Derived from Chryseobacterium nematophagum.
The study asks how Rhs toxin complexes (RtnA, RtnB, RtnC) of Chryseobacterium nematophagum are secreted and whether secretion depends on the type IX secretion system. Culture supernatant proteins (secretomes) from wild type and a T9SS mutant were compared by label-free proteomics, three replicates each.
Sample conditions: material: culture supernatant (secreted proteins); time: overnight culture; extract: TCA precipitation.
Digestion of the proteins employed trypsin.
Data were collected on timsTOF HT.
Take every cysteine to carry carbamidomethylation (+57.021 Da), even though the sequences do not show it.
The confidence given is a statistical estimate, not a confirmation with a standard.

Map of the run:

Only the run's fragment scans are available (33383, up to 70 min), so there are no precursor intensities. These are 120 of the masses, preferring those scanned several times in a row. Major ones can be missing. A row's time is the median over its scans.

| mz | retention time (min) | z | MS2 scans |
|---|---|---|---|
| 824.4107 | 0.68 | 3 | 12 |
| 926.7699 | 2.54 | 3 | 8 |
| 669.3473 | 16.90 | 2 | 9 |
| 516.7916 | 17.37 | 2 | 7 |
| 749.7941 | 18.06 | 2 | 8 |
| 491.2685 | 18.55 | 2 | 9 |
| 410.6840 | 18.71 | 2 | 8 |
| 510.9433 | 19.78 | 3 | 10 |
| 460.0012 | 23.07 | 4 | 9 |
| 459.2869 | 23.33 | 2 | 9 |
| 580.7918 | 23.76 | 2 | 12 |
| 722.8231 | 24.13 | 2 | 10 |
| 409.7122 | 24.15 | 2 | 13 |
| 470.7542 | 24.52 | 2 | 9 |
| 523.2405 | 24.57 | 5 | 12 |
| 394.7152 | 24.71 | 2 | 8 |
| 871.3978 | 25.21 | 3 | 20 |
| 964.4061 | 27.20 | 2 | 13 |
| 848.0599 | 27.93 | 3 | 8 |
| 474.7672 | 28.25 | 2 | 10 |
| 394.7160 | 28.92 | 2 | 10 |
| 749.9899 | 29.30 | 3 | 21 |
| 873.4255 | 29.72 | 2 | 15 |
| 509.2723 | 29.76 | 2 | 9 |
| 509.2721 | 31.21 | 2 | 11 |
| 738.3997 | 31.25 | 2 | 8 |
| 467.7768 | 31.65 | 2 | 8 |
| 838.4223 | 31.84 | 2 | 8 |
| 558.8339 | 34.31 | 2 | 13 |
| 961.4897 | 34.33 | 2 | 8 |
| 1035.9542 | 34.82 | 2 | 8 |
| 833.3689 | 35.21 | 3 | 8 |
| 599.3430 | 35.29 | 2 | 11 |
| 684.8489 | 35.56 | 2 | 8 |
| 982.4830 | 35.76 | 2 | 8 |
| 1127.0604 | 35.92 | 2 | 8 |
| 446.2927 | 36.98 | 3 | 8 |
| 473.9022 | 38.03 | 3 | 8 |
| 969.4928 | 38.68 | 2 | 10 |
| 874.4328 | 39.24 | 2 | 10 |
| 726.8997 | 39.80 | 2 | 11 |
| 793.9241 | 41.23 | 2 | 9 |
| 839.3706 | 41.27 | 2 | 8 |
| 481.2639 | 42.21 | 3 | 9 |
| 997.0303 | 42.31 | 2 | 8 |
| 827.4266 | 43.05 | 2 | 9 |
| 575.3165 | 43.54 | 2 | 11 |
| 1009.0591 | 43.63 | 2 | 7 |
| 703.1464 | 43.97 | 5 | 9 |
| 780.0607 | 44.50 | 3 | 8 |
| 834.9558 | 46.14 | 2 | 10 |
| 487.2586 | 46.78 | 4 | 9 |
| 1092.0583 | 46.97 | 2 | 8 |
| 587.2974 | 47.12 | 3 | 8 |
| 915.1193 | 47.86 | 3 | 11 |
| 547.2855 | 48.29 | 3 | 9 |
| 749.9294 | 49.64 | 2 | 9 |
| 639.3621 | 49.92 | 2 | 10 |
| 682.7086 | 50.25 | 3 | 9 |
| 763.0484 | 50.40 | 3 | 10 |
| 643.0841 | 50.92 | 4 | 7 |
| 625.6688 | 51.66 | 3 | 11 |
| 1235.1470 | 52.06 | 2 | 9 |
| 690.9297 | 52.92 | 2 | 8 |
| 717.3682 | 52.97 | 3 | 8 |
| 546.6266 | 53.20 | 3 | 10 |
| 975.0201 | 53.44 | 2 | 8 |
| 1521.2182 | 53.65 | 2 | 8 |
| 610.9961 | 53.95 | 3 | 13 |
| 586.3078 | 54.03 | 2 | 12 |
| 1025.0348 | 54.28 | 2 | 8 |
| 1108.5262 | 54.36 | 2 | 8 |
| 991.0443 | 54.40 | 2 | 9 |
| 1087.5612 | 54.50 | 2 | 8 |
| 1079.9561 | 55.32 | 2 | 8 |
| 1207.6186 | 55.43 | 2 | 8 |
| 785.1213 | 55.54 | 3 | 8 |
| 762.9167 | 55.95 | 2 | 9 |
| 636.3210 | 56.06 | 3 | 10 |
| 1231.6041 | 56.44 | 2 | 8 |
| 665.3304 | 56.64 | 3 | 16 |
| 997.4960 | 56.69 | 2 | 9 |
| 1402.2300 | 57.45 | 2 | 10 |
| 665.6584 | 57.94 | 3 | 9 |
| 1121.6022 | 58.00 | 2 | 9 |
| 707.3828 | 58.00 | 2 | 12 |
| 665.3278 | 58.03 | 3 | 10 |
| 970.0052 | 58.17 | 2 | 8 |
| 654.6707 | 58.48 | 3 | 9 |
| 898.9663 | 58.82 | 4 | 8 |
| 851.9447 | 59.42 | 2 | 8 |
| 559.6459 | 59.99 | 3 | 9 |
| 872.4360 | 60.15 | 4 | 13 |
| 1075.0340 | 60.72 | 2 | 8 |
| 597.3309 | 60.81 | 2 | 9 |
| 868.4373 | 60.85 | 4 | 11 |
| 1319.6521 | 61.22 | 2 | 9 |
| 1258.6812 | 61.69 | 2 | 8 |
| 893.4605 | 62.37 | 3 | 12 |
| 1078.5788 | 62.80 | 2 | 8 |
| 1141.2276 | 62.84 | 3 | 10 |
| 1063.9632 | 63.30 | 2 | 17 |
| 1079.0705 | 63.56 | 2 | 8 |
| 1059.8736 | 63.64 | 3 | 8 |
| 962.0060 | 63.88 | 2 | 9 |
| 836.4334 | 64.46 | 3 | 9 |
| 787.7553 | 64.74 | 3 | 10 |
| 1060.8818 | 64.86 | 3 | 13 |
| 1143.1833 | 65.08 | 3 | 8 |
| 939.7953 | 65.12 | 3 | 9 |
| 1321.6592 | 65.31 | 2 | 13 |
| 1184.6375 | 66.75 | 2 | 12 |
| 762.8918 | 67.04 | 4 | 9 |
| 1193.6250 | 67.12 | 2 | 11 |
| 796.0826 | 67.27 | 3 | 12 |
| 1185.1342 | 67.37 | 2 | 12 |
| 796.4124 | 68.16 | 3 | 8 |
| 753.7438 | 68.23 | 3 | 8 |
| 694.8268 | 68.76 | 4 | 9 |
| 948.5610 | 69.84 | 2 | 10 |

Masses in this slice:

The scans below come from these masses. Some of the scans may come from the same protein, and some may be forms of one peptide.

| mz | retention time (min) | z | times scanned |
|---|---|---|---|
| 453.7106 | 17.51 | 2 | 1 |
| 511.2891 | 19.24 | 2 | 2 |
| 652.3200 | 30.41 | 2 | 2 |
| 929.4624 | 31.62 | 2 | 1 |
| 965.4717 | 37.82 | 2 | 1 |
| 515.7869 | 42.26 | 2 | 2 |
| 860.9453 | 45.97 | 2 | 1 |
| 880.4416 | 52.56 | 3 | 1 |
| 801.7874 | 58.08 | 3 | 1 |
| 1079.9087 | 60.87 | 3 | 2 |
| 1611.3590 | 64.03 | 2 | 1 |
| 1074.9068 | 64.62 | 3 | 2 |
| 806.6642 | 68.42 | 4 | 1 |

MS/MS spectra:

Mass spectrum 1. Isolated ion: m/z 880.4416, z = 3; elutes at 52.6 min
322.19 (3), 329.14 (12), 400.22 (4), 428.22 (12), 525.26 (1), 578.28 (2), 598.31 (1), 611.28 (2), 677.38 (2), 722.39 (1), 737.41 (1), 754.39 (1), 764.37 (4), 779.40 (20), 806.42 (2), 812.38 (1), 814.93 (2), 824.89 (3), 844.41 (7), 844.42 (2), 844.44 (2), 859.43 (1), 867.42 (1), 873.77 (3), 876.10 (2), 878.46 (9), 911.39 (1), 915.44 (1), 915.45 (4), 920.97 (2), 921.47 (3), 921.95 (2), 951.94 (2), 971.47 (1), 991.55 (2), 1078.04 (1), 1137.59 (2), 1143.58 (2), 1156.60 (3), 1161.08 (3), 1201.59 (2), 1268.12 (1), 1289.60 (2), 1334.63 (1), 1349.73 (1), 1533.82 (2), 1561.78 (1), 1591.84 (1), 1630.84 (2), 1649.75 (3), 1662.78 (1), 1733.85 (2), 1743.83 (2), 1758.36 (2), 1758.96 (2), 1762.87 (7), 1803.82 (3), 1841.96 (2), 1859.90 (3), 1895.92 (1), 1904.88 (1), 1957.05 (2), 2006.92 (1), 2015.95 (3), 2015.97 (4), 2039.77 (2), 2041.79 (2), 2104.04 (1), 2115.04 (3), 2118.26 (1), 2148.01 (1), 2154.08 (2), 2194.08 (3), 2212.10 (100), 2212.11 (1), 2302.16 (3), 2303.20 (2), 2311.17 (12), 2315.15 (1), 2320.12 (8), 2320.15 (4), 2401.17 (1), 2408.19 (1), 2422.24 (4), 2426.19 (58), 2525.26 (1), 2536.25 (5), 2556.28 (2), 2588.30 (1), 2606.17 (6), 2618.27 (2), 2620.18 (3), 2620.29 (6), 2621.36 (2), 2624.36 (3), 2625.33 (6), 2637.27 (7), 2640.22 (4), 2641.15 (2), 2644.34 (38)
Leading candidate: NVDVPVLVMHGEDDQIVPFETTGK
Confidence: fairly confident
Peak annotations: 329.14 b3, 400.22 a4, 428.22 b4, 525.26 b5, 677.38 internal-PVLVMH, 737.41 b7, 779.40 y7, 824.89 b15^2, 878.46 y8, 921.95 b17-H2O^2, 951.94 y17^2, 991.55 y9, 1743.83 b16-H2O, 1803.82 y16, 2015.97 y18, 2115.04 y19, 2194.08 y20-H2O, 2212.10 y20, 2311.17 y21, 2408.19 y22-H2O, 2426.19 y22, 2525.26 y23

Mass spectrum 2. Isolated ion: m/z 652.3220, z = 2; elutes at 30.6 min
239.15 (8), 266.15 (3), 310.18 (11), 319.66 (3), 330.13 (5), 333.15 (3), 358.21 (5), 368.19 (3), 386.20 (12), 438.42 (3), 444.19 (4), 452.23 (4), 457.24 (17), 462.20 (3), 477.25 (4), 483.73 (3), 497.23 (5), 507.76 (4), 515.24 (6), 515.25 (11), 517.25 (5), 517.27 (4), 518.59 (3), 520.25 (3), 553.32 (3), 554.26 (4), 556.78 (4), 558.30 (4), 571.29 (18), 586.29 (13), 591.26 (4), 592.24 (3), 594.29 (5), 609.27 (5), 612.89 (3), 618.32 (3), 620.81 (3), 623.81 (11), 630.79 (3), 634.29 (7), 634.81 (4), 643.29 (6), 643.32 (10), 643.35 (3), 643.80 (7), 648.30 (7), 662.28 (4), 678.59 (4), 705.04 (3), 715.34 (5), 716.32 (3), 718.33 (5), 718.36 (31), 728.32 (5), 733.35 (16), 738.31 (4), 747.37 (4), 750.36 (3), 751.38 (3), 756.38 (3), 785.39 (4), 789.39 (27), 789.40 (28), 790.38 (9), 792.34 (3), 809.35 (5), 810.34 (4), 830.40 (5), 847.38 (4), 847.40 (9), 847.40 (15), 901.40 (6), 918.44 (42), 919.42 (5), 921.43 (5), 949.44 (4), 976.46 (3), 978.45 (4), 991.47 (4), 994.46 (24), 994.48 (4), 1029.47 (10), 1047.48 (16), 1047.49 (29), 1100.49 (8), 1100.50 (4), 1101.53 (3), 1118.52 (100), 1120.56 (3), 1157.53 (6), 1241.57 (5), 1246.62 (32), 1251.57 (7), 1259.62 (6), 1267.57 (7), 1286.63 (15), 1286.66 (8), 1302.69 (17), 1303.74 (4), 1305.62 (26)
Leading candidate: no confident match

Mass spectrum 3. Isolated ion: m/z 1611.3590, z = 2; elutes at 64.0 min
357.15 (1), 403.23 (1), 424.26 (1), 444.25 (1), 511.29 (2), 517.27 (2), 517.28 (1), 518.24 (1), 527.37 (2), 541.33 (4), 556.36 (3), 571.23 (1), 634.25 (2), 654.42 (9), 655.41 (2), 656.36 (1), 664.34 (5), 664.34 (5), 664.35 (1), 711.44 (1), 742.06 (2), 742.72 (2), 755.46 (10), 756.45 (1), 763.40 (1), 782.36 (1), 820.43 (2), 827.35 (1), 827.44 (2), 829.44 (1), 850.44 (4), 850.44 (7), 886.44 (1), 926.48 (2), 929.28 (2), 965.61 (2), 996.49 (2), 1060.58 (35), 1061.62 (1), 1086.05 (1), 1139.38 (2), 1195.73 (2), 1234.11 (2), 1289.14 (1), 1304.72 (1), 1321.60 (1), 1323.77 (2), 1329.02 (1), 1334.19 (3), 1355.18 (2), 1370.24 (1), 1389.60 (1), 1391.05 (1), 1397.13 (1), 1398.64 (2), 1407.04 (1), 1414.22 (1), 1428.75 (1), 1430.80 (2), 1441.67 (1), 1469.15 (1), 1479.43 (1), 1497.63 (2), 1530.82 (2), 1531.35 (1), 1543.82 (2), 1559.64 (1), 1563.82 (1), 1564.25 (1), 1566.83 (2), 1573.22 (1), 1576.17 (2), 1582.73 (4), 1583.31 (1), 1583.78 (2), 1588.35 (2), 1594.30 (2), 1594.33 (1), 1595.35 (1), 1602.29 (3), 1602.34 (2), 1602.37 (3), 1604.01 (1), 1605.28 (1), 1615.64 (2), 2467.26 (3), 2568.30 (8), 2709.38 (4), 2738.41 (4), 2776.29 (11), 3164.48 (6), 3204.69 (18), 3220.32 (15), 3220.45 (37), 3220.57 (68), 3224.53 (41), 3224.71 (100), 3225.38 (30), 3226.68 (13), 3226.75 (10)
Leading candidate: AVLISAVTPIMVQNENNPNGVPISVFNDIR
Confidence: fairly confident
Peak annotations: 403.23 y3, 517.27 y4, 654.42 b7, 664.34 y5, 755.46 b8, 763.40 y6, 850.44 y7, 965.61 b10, 1060.58 y9, 1195.73 b12, 1234.11 y22^2, 1323.77 b13, 1334.19 y24^2, 1566.83 b15, 1602.34 precursor-H2O^2, 2467.26 y22, 2568.30 y23, 2738.41 y25

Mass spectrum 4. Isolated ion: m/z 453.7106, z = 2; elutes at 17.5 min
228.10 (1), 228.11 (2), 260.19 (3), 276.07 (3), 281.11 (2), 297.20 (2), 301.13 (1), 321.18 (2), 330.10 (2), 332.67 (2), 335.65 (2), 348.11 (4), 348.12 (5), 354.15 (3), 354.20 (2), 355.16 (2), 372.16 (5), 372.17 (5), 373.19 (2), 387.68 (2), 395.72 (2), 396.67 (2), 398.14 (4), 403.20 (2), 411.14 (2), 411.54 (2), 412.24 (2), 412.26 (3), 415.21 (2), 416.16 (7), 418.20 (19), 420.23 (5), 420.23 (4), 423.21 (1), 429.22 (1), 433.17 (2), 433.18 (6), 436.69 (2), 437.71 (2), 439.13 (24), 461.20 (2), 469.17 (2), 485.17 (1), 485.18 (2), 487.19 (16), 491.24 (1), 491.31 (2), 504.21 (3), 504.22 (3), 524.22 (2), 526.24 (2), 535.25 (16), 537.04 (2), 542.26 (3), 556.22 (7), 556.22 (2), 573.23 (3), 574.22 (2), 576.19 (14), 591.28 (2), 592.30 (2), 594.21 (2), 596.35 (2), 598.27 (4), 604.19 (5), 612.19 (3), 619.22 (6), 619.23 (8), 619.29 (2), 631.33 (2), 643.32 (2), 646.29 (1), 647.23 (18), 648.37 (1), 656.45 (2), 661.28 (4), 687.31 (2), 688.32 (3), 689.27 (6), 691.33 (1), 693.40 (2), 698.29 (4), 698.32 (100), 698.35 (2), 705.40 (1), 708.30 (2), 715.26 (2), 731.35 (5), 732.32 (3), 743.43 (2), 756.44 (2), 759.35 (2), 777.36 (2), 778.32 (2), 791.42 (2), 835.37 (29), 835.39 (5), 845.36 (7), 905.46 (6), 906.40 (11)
Leading candidate: AHYDCIK
Confidence: confident
Peak annotations: 260.19 y2, 276.07 internal-DC, 301.13 internal-HY, 354.15 b3-H2O, 372.17 b3, 403.20 y3-NH3, 416.16 internal-HYD, 418.20 y6^2, 420.23 y3, 439.13 internal-YDC, 469.17 b4-H2O, 487.19 b4, 535.25 y4, 576.19 internal-HYDC, 619.23 a5, 647.23 b5, 698.32 y5, 835.37 y6

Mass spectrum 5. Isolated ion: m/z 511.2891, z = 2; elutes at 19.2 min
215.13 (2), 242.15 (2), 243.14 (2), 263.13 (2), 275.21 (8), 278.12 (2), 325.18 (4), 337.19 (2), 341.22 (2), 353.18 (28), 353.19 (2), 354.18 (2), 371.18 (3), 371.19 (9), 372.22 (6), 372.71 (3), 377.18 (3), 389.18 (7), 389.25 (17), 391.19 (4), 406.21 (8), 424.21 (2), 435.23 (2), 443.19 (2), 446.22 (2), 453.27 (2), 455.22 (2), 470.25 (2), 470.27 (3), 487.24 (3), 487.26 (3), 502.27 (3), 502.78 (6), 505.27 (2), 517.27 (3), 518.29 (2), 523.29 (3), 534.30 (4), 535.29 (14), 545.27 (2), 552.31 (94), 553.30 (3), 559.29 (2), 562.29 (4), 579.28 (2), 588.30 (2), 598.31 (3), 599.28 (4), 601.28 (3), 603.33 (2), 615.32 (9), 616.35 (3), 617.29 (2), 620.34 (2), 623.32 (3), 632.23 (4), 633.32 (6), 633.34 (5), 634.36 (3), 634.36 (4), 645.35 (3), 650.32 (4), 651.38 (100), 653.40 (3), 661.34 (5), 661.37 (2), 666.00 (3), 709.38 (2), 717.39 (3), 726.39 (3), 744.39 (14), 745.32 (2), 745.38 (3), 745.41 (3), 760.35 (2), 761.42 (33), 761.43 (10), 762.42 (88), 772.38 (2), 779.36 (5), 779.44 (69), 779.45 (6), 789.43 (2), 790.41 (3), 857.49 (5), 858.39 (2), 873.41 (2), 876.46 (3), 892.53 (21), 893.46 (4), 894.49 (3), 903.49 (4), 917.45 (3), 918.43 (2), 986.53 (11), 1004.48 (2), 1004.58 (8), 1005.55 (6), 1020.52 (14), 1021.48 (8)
Leading candidate: ELQVYNKK
Confidence: confident
Peak annotations: 242.15 internal-LQ, 243.14 internal-NK, 275.21 y2, 341.22 internal-LQV, 353.18 b3-H2O, 371.19 b3, 372.22 y3-NH3, 377.18 internal-VYN, 389.25 y3, 391.19 internal-QVY, 406.21 internal-YNK, 505.27 internal-VYNK, 534.30 y4-H2O, 535.29 y4-NH3, 552.31 y4, 633.32 b5, 634.36 y5-NH3, 651.38 y5, 762.42 y6-NH3, 779.44 y6, 892.53 y7

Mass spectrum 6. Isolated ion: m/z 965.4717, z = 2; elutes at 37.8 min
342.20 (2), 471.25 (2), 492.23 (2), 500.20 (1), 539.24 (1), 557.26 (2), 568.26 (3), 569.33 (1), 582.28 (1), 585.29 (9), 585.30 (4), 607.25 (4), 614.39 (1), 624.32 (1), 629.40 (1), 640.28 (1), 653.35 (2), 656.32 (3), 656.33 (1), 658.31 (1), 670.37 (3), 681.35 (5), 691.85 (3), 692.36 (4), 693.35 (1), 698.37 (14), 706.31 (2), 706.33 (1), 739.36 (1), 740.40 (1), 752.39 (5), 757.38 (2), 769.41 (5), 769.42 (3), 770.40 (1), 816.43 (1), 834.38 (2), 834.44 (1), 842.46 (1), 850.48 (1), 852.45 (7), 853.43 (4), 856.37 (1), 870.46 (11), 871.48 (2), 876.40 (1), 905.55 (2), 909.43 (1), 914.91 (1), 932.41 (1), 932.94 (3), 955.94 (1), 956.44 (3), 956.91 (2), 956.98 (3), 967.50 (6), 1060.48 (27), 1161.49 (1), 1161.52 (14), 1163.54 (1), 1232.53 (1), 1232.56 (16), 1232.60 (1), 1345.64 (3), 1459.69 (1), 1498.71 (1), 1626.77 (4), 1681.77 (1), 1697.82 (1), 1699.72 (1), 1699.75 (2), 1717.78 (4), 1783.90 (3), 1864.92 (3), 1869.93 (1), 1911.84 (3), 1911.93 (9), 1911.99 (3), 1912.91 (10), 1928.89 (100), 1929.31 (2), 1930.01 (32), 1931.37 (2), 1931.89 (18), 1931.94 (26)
Leading candidate: IVEENIATPEQVDDAMR
Confidence: confident
Peak annotations: 342.20 b3, 471.25 b4, 492.23 y4, 568.26 b5-NH3, 585.29 b5, 607.25 y5, 670.37 a6, 681.35 b6-NH3, 698.37 b6, 706.31 y6, 752.39 b7-NH3, 769.41 b7, 834.38 y7, 842.46 a8, 852.45 b8-H2O, 853.43 b8-NH3, 870.46 b8, 967.50 b9, 1060.48 y9, 1161.52 y10, 1232.56 y11, 1345.64 y12, 1459.69 y13, 1699.75 y15-H2O, 1717.78 y15

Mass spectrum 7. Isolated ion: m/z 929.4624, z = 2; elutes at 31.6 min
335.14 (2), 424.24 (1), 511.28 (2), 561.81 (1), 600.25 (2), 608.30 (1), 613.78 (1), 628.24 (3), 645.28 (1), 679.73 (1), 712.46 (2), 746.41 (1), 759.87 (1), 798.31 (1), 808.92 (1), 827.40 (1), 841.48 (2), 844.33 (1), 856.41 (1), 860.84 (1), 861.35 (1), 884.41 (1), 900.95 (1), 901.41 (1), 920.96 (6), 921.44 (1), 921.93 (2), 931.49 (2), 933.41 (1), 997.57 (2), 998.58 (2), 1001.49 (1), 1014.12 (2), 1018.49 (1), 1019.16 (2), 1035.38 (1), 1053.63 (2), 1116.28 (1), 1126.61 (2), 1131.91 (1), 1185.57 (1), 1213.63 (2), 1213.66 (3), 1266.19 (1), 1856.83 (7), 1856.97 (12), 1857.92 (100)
Leading candidate: GFYNYSEGVERPIAQK
Confidence: fairly confident
Peak annotations: 628.24 b5-NH3, 645.28 b5, 712.46 y6, 827.40 y14^2, 841.48 y7, 844.33 b7-NH3, 856.41 b15^2, 861.35 b7, 900.95 y15^2, 920.96 precursor-NH3^2, 997.57 y9, 1126.61 y10, 1213.66 y11, 1857.92 precursor

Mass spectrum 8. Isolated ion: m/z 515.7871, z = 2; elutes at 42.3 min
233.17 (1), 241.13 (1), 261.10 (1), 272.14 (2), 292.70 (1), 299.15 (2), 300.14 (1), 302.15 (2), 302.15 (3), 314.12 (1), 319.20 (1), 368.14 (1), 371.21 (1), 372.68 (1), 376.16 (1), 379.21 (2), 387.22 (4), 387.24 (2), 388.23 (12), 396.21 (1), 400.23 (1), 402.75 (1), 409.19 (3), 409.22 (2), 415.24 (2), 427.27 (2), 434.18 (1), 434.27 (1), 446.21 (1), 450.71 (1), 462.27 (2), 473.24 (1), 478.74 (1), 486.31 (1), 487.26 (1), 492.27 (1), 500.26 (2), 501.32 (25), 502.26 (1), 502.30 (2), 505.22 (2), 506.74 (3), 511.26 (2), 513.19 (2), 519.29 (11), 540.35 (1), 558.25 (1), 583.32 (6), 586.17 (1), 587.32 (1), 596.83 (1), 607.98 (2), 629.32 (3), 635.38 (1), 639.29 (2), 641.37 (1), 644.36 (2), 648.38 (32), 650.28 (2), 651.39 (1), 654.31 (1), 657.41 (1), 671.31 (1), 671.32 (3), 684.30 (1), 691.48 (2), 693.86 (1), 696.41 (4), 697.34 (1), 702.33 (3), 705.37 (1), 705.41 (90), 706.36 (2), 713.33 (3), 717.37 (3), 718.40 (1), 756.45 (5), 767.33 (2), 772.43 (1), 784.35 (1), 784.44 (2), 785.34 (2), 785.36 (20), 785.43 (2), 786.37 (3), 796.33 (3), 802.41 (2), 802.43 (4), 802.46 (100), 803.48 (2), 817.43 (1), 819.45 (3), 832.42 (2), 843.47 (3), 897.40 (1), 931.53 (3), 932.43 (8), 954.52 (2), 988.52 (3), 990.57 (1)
Leading candidate: DIPGFIVNR
Confidence: confident
Peak annotations: 272.14 y2-NH3, 302.15 internal-PGF, 371.21 y3-NH3, 388.23 y3, 501.32 y4, 648.38 y5, 705.41 y6, 785.43 y7-NH3, 802.46 y7

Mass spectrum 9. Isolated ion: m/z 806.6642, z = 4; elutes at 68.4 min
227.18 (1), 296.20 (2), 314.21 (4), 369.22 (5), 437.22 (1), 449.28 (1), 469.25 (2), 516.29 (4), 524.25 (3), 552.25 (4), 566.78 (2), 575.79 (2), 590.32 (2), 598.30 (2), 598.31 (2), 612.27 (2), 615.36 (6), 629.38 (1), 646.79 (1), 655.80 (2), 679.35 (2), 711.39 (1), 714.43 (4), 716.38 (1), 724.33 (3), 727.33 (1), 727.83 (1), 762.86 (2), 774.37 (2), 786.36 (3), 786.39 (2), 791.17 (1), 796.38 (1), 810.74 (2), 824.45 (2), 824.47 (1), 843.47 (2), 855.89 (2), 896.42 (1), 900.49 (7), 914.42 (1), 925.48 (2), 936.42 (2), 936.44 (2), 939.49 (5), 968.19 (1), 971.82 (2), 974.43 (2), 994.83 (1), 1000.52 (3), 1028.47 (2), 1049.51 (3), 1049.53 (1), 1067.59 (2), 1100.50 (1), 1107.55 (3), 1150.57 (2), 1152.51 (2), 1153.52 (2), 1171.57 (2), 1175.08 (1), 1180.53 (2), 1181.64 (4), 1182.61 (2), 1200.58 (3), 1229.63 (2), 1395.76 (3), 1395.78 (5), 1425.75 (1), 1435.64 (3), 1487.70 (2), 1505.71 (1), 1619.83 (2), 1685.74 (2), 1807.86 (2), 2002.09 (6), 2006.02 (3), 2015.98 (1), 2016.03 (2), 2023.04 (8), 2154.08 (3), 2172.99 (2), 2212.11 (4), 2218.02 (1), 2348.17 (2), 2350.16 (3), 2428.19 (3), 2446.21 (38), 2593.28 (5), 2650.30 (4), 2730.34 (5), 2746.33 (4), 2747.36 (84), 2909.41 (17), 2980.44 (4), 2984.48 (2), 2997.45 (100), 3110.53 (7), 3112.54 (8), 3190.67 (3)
Leading candidate: LISYPGFPHGMPTTEAETINKDLLEFFR
Confidence: confident
Peak annotations: 227.18 b2, 296.20 b3-H2O, 314.21 b3, 469.25 y3, 598.30 y4, 711.39 y5, 824.47 y6, 939.49 y7, 1067.59 y8, 1175.08 y20^2, 1181.64 y9, 1200.58 b11, 1395.76 y11, 2006.02 y17-H2O, 2212.11 y19, 2428.19 y21-H2O, 2446.21 y21, 2593.28 y22, 2650.30 y23, 2730.34 y24-NH3, 2747.36 y24, 2980.44 y26-NH3, 2997.45 y26, 3110.53 y27

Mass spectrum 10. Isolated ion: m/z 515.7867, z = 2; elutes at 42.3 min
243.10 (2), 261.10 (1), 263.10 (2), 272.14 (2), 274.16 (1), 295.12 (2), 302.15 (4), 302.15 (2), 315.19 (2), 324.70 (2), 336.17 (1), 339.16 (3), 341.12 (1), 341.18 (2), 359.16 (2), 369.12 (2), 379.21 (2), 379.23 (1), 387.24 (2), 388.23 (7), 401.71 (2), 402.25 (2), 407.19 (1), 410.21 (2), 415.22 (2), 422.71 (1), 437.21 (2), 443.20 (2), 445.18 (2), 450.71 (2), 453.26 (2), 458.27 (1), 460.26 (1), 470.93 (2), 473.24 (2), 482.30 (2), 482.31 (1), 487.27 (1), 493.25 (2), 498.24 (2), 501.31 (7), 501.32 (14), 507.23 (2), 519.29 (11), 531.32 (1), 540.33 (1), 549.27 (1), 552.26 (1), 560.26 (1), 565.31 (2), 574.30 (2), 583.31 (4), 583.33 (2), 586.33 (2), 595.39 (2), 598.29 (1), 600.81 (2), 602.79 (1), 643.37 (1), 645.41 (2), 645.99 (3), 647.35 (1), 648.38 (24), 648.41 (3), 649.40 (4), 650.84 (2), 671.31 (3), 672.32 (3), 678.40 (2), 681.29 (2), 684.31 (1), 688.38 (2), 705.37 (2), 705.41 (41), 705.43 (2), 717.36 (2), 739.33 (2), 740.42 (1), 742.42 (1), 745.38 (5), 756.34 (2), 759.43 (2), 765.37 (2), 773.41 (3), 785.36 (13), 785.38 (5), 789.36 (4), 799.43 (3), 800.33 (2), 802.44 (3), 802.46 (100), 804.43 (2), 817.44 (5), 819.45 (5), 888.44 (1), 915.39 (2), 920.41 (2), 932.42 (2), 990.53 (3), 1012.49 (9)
Same precursor as scan 8 and at about the same time. The peaks in common include that scan's y3, y4, y5, y6 and y7.
Leading candidate: DIPGFIVNR
Confidence: confident
Peak annotations: 272.14 y2-NH3, 302.15 internal-PGF, 324.70 y5^2, 388.23 y3, 458.27 y8^2, 501.32 y4, 648.38 y5, 688.38 y6-NH3, 705.41 y6, 742.42 b7, 802.46 y7

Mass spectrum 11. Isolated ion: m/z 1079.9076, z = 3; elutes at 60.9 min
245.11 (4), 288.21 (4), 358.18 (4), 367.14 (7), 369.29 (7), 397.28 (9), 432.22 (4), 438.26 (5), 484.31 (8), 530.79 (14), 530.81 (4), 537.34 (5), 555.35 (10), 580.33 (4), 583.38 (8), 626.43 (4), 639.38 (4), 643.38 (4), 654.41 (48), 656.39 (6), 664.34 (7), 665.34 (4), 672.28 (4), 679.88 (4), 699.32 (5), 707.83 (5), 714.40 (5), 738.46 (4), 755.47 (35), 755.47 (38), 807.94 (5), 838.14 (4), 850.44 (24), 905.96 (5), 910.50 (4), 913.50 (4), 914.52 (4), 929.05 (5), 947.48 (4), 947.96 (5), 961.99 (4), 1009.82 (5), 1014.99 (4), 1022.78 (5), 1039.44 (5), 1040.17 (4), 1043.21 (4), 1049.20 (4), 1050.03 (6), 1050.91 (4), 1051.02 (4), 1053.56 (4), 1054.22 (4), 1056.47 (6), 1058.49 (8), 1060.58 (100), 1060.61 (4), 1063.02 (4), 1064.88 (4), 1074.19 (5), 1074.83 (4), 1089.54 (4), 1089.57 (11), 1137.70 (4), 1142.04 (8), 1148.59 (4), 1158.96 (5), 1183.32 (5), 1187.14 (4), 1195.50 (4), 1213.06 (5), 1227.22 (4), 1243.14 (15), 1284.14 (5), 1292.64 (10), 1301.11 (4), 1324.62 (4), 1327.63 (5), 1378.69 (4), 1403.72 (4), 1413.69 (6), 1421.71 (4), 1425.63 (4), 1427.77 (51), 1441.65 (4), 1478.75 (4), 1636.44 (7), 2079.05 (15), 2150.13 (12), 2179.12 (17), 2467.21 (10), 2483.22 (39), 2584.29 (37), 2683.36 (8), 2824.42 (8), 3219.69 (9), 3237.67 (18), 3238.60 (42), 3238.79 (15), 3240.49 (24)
Against scan 3, the neutral mass is about 16.00 Da heavier. Shared peaks include that scan's b7, b8, y5, y7 and y9. Shifted by that mass: scan 3's y22 to 2483.22, y23 to 2584.29.
Leading candidate: AVLISAVTPIM(+15.99)VQNENNPNGVPISVFNDIR
Confidence: fairly confident
Peak annotations: 288.21 y2, 358.18 internal-PIM(+15.99), 369.29 a4, 397.28 b4, 484.31 b5, 530.79 y9^2, 537.34 b6-H2O, 555.35 b6, 580.33 y10^2, 654.41 b7, 664.34 y5, 755.47 b8, 850.44 y7, 1060.58 y9, 1284.14 y23-NH3^2, 1292.64 y23^2, 1427.77 y13, 2079.05 b20, 2483.22 y22, 2584.29 y23, 2683.36 y24, 2824.42 y26-NH3, 3237.67 precursor

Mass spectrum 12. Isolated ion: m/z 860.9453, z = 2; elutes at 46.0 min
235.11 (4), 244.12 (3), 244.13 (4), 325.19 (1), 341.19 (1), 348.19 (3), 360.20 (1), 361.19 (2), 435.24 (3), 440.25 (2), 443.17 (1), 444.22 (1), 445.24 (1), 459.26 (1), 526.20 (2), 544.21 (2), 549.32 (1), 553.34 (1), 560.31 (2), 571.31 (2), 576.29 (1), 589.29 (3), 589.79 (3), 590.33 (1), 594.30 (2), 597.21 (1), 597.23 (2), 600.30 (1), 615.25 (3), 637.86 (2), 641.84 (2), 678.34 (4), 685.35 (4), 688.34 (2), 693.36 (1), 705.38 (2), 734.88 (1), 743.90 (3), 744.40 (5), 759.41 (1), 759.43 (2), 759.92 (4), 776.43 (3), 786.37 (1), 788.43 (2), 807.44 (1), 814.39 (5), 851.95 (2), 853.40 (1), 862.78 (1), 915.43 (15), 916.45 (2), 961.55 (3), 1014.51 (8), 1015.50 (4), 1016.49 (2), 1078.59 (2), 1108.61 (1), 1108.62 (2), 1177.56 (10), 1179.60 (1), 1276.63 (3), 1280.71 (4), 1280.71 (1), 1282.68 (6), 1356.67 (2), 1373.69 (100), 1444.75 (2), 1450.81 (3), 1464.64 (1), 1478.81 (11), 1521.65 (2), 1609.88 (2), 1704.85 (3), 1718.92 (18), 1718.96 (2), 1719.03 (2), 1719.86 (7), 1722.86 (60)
Leading candidate: SFIPVYVTENMVGHK
Confidence: confident
Peak annotations: 235.11 b2, 341.19 y3, 348.19 b3, 445.24 b4, 459.26 internal-PVYV, 560.31 internal-PVYVT, 571.31 y5, 589.29 y10^2, 589.79 y10^2 M+1, 678.34 y12-H2O^2, 685.35 y6, 734.88 y13-H2O^2, 743.90 y13^2, 788.43 b7-H2O, 814.39 y7, 851.95 precursor-H2O^2, 915.43 y8, 1014.51 y9, 1177.56 y10, 1276.63 y11, 1356.67 y12-NH3, 1373.69 y12

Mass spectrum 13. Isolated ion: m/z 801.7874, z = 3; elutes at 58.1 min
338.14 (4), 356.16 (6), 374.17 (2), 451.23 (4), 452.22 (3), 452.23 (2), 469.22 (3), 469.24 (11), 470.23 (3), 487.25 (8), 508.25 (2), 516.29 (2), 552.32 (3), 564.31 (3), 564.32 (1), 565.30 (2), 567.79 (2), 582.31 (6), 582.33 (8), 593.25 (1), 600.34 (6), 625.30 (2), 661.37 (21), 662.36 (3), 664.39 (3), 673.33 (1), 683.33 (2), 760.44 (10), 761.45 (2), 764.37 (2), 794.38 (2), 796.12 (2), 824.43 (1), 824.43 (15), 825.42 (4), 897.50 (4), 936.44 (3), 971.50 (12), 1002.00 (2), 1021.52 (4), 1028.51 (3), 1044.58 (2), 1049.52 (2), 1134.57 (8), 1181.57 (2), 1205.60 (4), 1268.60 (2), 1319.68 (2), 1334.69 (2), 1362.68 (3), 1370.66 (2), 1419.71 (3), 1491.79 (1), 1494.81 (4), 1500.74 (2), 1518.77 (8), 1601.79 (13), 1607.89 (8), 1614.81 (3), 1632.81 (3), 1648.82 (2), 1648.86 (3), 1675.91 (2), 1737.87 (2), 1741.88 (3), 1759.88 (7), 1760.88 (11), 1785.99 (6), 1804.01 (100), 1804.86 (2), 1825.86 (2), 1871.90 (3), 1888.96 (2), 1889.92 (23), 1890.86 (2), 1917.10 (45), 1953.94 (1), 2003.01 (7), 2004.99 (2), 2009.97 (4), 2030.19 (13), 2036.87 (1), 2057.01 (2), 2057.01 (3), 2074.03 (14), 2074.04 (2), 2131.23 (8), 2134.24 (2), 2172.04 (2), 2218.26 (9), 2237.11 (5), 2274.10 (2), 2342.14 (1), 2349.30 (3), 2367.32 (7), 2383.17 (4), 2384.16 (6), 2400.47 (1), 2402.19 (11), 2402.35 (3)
Leading candidate: ANSTIIPVINQIELHPLFQQK
Confidence: fairly confident
Peak annotations: 356.16 b4-H2O, 374.17 b4, 469.24 b5-H2O, 487.25 b5, 552.32 internal-PVINQ, 582.33 b6-H2O, 600.34 b6, 760.44 y6, 897.50 y7, 1494.81 y12, 1607.89 y13, 1785.99 y15-H2O, 1804.01 y15, 1917.10 y16, 2030.19 y17, 2131.23 y18, 2218.26 y19
Likely interfering peptide: EGIHAQQKEPMIGVNQELAYFYPELFR, 4+, precursor 802.65. Ions: 508.25 b5, 564.31 y4, 661.37 y5, 764.37 b7, 824.43 y6, 971.50 y7, 1134.57 y8, 1205.60 y9, 1362.68 b12, 1419.71 b13, 1518.77 b14, 1632.81 b15, 1760.88 b16, 1889.92 b17, 2003.01 b18, 2074.04 b19, 2237.11 b20, 2384.16 b21

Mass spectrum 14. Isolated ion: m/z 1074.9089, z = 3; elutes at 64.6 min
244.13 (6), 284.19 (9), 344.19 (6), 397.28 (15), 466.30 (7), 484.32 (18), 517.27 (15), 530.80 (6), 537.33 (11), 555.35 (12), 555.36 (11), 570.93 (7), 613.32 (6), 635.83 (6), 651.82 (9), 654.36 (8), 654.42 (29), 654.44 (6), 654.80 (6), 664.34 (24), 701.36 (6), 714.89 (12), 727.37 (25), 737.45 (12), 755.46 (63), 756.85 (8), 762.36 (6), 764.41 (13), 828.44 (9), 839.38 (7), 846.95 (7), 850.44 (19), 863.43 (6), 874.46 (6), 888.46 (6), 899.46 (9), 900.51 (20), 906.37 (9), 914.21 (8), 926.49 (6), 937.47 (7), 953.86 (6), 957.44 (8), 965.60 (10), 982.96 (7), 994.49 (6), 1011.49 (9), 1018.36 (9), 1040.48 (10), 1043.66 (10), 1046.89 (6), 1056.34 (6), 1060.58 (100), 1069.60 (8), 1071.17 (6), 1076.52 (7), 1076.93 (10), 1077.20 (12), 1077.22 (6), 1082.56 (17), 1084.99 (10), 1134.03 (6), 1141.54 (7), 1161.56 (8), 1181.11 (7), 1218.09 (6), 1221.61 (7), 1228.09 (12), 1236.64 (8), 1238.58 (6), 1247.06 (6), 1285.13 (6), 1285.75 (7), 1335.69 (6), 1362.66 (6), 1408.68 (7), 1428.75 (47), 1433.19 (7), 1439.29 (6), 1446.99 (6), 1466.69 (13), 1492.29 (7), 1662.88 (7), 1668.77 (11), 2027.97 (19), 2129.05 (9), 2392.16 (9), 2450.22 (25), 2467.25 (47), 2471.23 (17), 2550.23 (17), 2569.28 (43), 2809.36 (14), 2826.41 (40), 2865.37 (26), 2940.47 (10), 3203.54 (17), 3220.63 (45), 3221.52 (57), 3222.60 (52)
Relative to scan 3, the neutral mass is about 1.00 Da heavier. Shared peaks include scan 3's b7, b8, b10, y4, y5, y7 and y9. Shifted by that mass: scan 3's y23 to 2569.28.
Leading candidate: AVLISAVTPIMVQNENNPN(+0.98)GVPISVFNDIR
Confidence: fairly confident
Peak annotations: 284.19 b3, 397.28 b4, 466.30 b5-H2O, 484.32 b5, 517.27 y4, 537.33 b6-H2O, 555.35 b6, 654.42 b7, 664.34 y5, 737.45 b8-H2O, 755.46 b8, 850.44 y7, 965.60 b10, 1060.58 y9, 1285.13 y23^2, 1428.75 y13, 1662.88 b16-H2O, 2027.97 y18, 2450.22 y22-H2O, 2569.28 y23, 2809.36 y26-NH3, 2826.41 y26

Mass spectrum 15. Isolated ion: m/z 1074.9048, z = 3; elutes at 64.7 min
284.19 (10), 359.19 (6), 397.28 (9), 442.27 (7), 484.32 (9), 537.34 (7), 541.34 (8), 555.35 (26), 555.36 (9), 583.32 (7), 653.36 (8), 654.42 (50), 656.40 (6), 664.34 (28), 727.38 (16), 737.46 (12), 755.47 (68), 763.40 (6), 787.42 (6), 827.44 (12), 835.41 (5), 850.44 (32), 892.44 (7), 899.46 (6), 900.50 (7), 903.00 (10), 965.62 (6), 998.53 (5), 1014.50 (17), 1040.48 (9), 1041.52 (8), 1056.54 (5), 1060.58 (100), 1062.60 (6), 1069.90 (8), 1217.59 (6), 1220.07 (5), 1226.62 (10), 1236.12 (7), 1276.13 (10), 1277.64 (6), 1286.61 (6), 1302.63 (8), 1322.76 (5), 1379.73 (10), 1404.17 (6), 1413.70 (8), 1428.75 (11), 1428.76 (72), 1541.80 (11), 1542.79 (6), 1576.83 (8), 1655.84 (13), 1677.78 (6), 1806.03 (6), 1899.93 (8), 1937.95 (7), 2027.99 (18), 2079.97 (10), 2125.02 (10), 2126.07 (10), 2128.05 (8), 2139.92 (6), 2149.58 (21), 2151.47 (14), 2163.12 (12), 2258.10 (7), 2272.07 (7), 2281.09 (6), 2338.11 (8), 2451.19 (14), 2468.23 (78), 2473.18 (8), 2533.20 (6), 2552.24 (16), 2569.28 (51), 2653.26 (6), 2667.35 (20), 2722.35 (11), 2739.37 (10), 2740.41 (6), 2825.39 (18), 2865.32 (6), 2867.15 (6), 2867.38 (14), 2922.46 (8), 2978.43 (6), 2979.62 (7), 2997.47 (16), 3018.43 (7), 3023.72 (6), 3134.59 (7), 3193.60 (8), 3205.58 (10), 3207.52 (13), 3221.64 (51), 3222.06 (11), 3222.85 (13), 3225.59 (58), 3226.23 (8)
The same precursor as scan 14 and at about the same time. The peaks in common include scan 14's b7, b8, y5, y7, y9, y13, y18 and y23.
Leading candidate: AVLISAVTPIMVQNENNPN(+0.98)GVPISVFNDIR
Confidence: leaning
Also possible: AVLISAVTPIMVQN(+0.98)ENNPNGVPISVFNDIR - doubtful
Peak annotations, assuming the first: 359.19 internal-SAVT, 397.28 b4, 484.32 b5, 537.34 b6-H2O, 555.35 b6, 654.42 b7, 664.34 y5, 737.46 b8-H2O, 755.47 b8, 850.44 y7, 1014.50 y18^2, 1060.58 y9, 1276.13 y23-H2O^2, 1413.70 y26^2, 1428.75 y13, 1542.79 y14, 1899.93 y17, 2027.99 y18, 2163.12 b21, 2258.10 y20, 2451.19 y22-NH3, 2468.23 y22, 2552.24 y23-NH3, 2569.28 y23, 2722.35 y25-NH3, 2739.37 y25, 2922.46 y27-NH3, 3134.59 y29-NH3

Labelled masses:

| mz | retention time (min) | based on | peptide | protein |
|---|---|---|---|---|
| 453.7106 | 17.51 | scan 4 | AHYDCIK | Alpha/beta hydrolase (A0A3M7LDE8) |
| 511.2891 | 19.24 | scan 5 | ELQVYNKK | Aldo/keto reductase (A0A3M7L7Y7) |
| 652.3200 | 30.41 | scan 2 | not assigned | - |
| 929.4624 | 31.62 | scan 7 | GFYNYSEGVERPIAQK | 3-hydroxybutyryl-CoA dehydrogenase (A0A3M7LCN4) |
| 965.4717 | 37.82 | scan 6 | IVEENIATPEQVDDAMR | 3-hydroxybutyryl-CoA dehydrogenase (A0A3M7LCN4) |
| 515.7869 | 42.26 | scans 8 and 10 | DIPGFIVNR | 3-hydroxybutyryl-CoA dehydrogenase (A0A3M7LCN4) |
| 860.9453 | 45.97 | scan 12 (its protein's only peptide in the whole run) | SFIPVYVTENMVGHK | rpsS (rests on one peptide) |
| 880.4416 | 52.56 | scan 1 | NVDVPVLVMHGEDDQIVPFETTGK | Alpha/beta hydrolase (A0A3M7LDE8) |
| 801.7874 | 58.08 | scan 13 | ANSTIIPVINQIELHPLFQQK | Aldo/keto reductase (A0A3M7L7Y7) |
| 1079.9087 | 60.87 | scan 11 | AVLISAVTPIM(+15.99)VQNENNPNGVPISVFNDIR | Alpha/beta hydrolase (A0A3M7LDE8) |
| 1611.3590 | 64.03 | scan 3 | AVLISAVTPIMVQNENNPNGVPISVFNDIR | Alpha/beta hydrolase (A0A3M7LDE8) |
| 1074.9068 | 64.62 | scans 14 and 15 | AVLISAVTPIMVQNENNPN(+0.98)GVPISVFNDIR | Alpha/beta hydrolase (A0A3M7LDE8) |
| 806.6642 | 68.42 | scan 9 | LISYPGFPHGMPTTEAETINKDLLEFFR | Alpha/beta hydrolase (A0A3M7LDE8) |

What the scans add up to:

- Scans 1, 3, 4, 9, 11, 14 and 15: 4 peptides of Alpha/beta hydrolase (D1632_10980, A0A3M7LDE8). These scans cover residues 116-145, 192-198, 211-234 and 245-272 of its 273 residues.
- Scans 5 and 13: 2 peptides of Aldo/keto reductase (D1632_15010, A0A3M7L7Y7). These scans cover residues 155-183 of its 291 residues.
- Scans 6, 7, 8 and 10: 3 peptides of 3-hydroxybutyryl-CoA dehydrogenase (D1632_04585, A0A3M7LCN4). These scans cover residues 180-188, 200-216 and 276-291 of its 376 residues.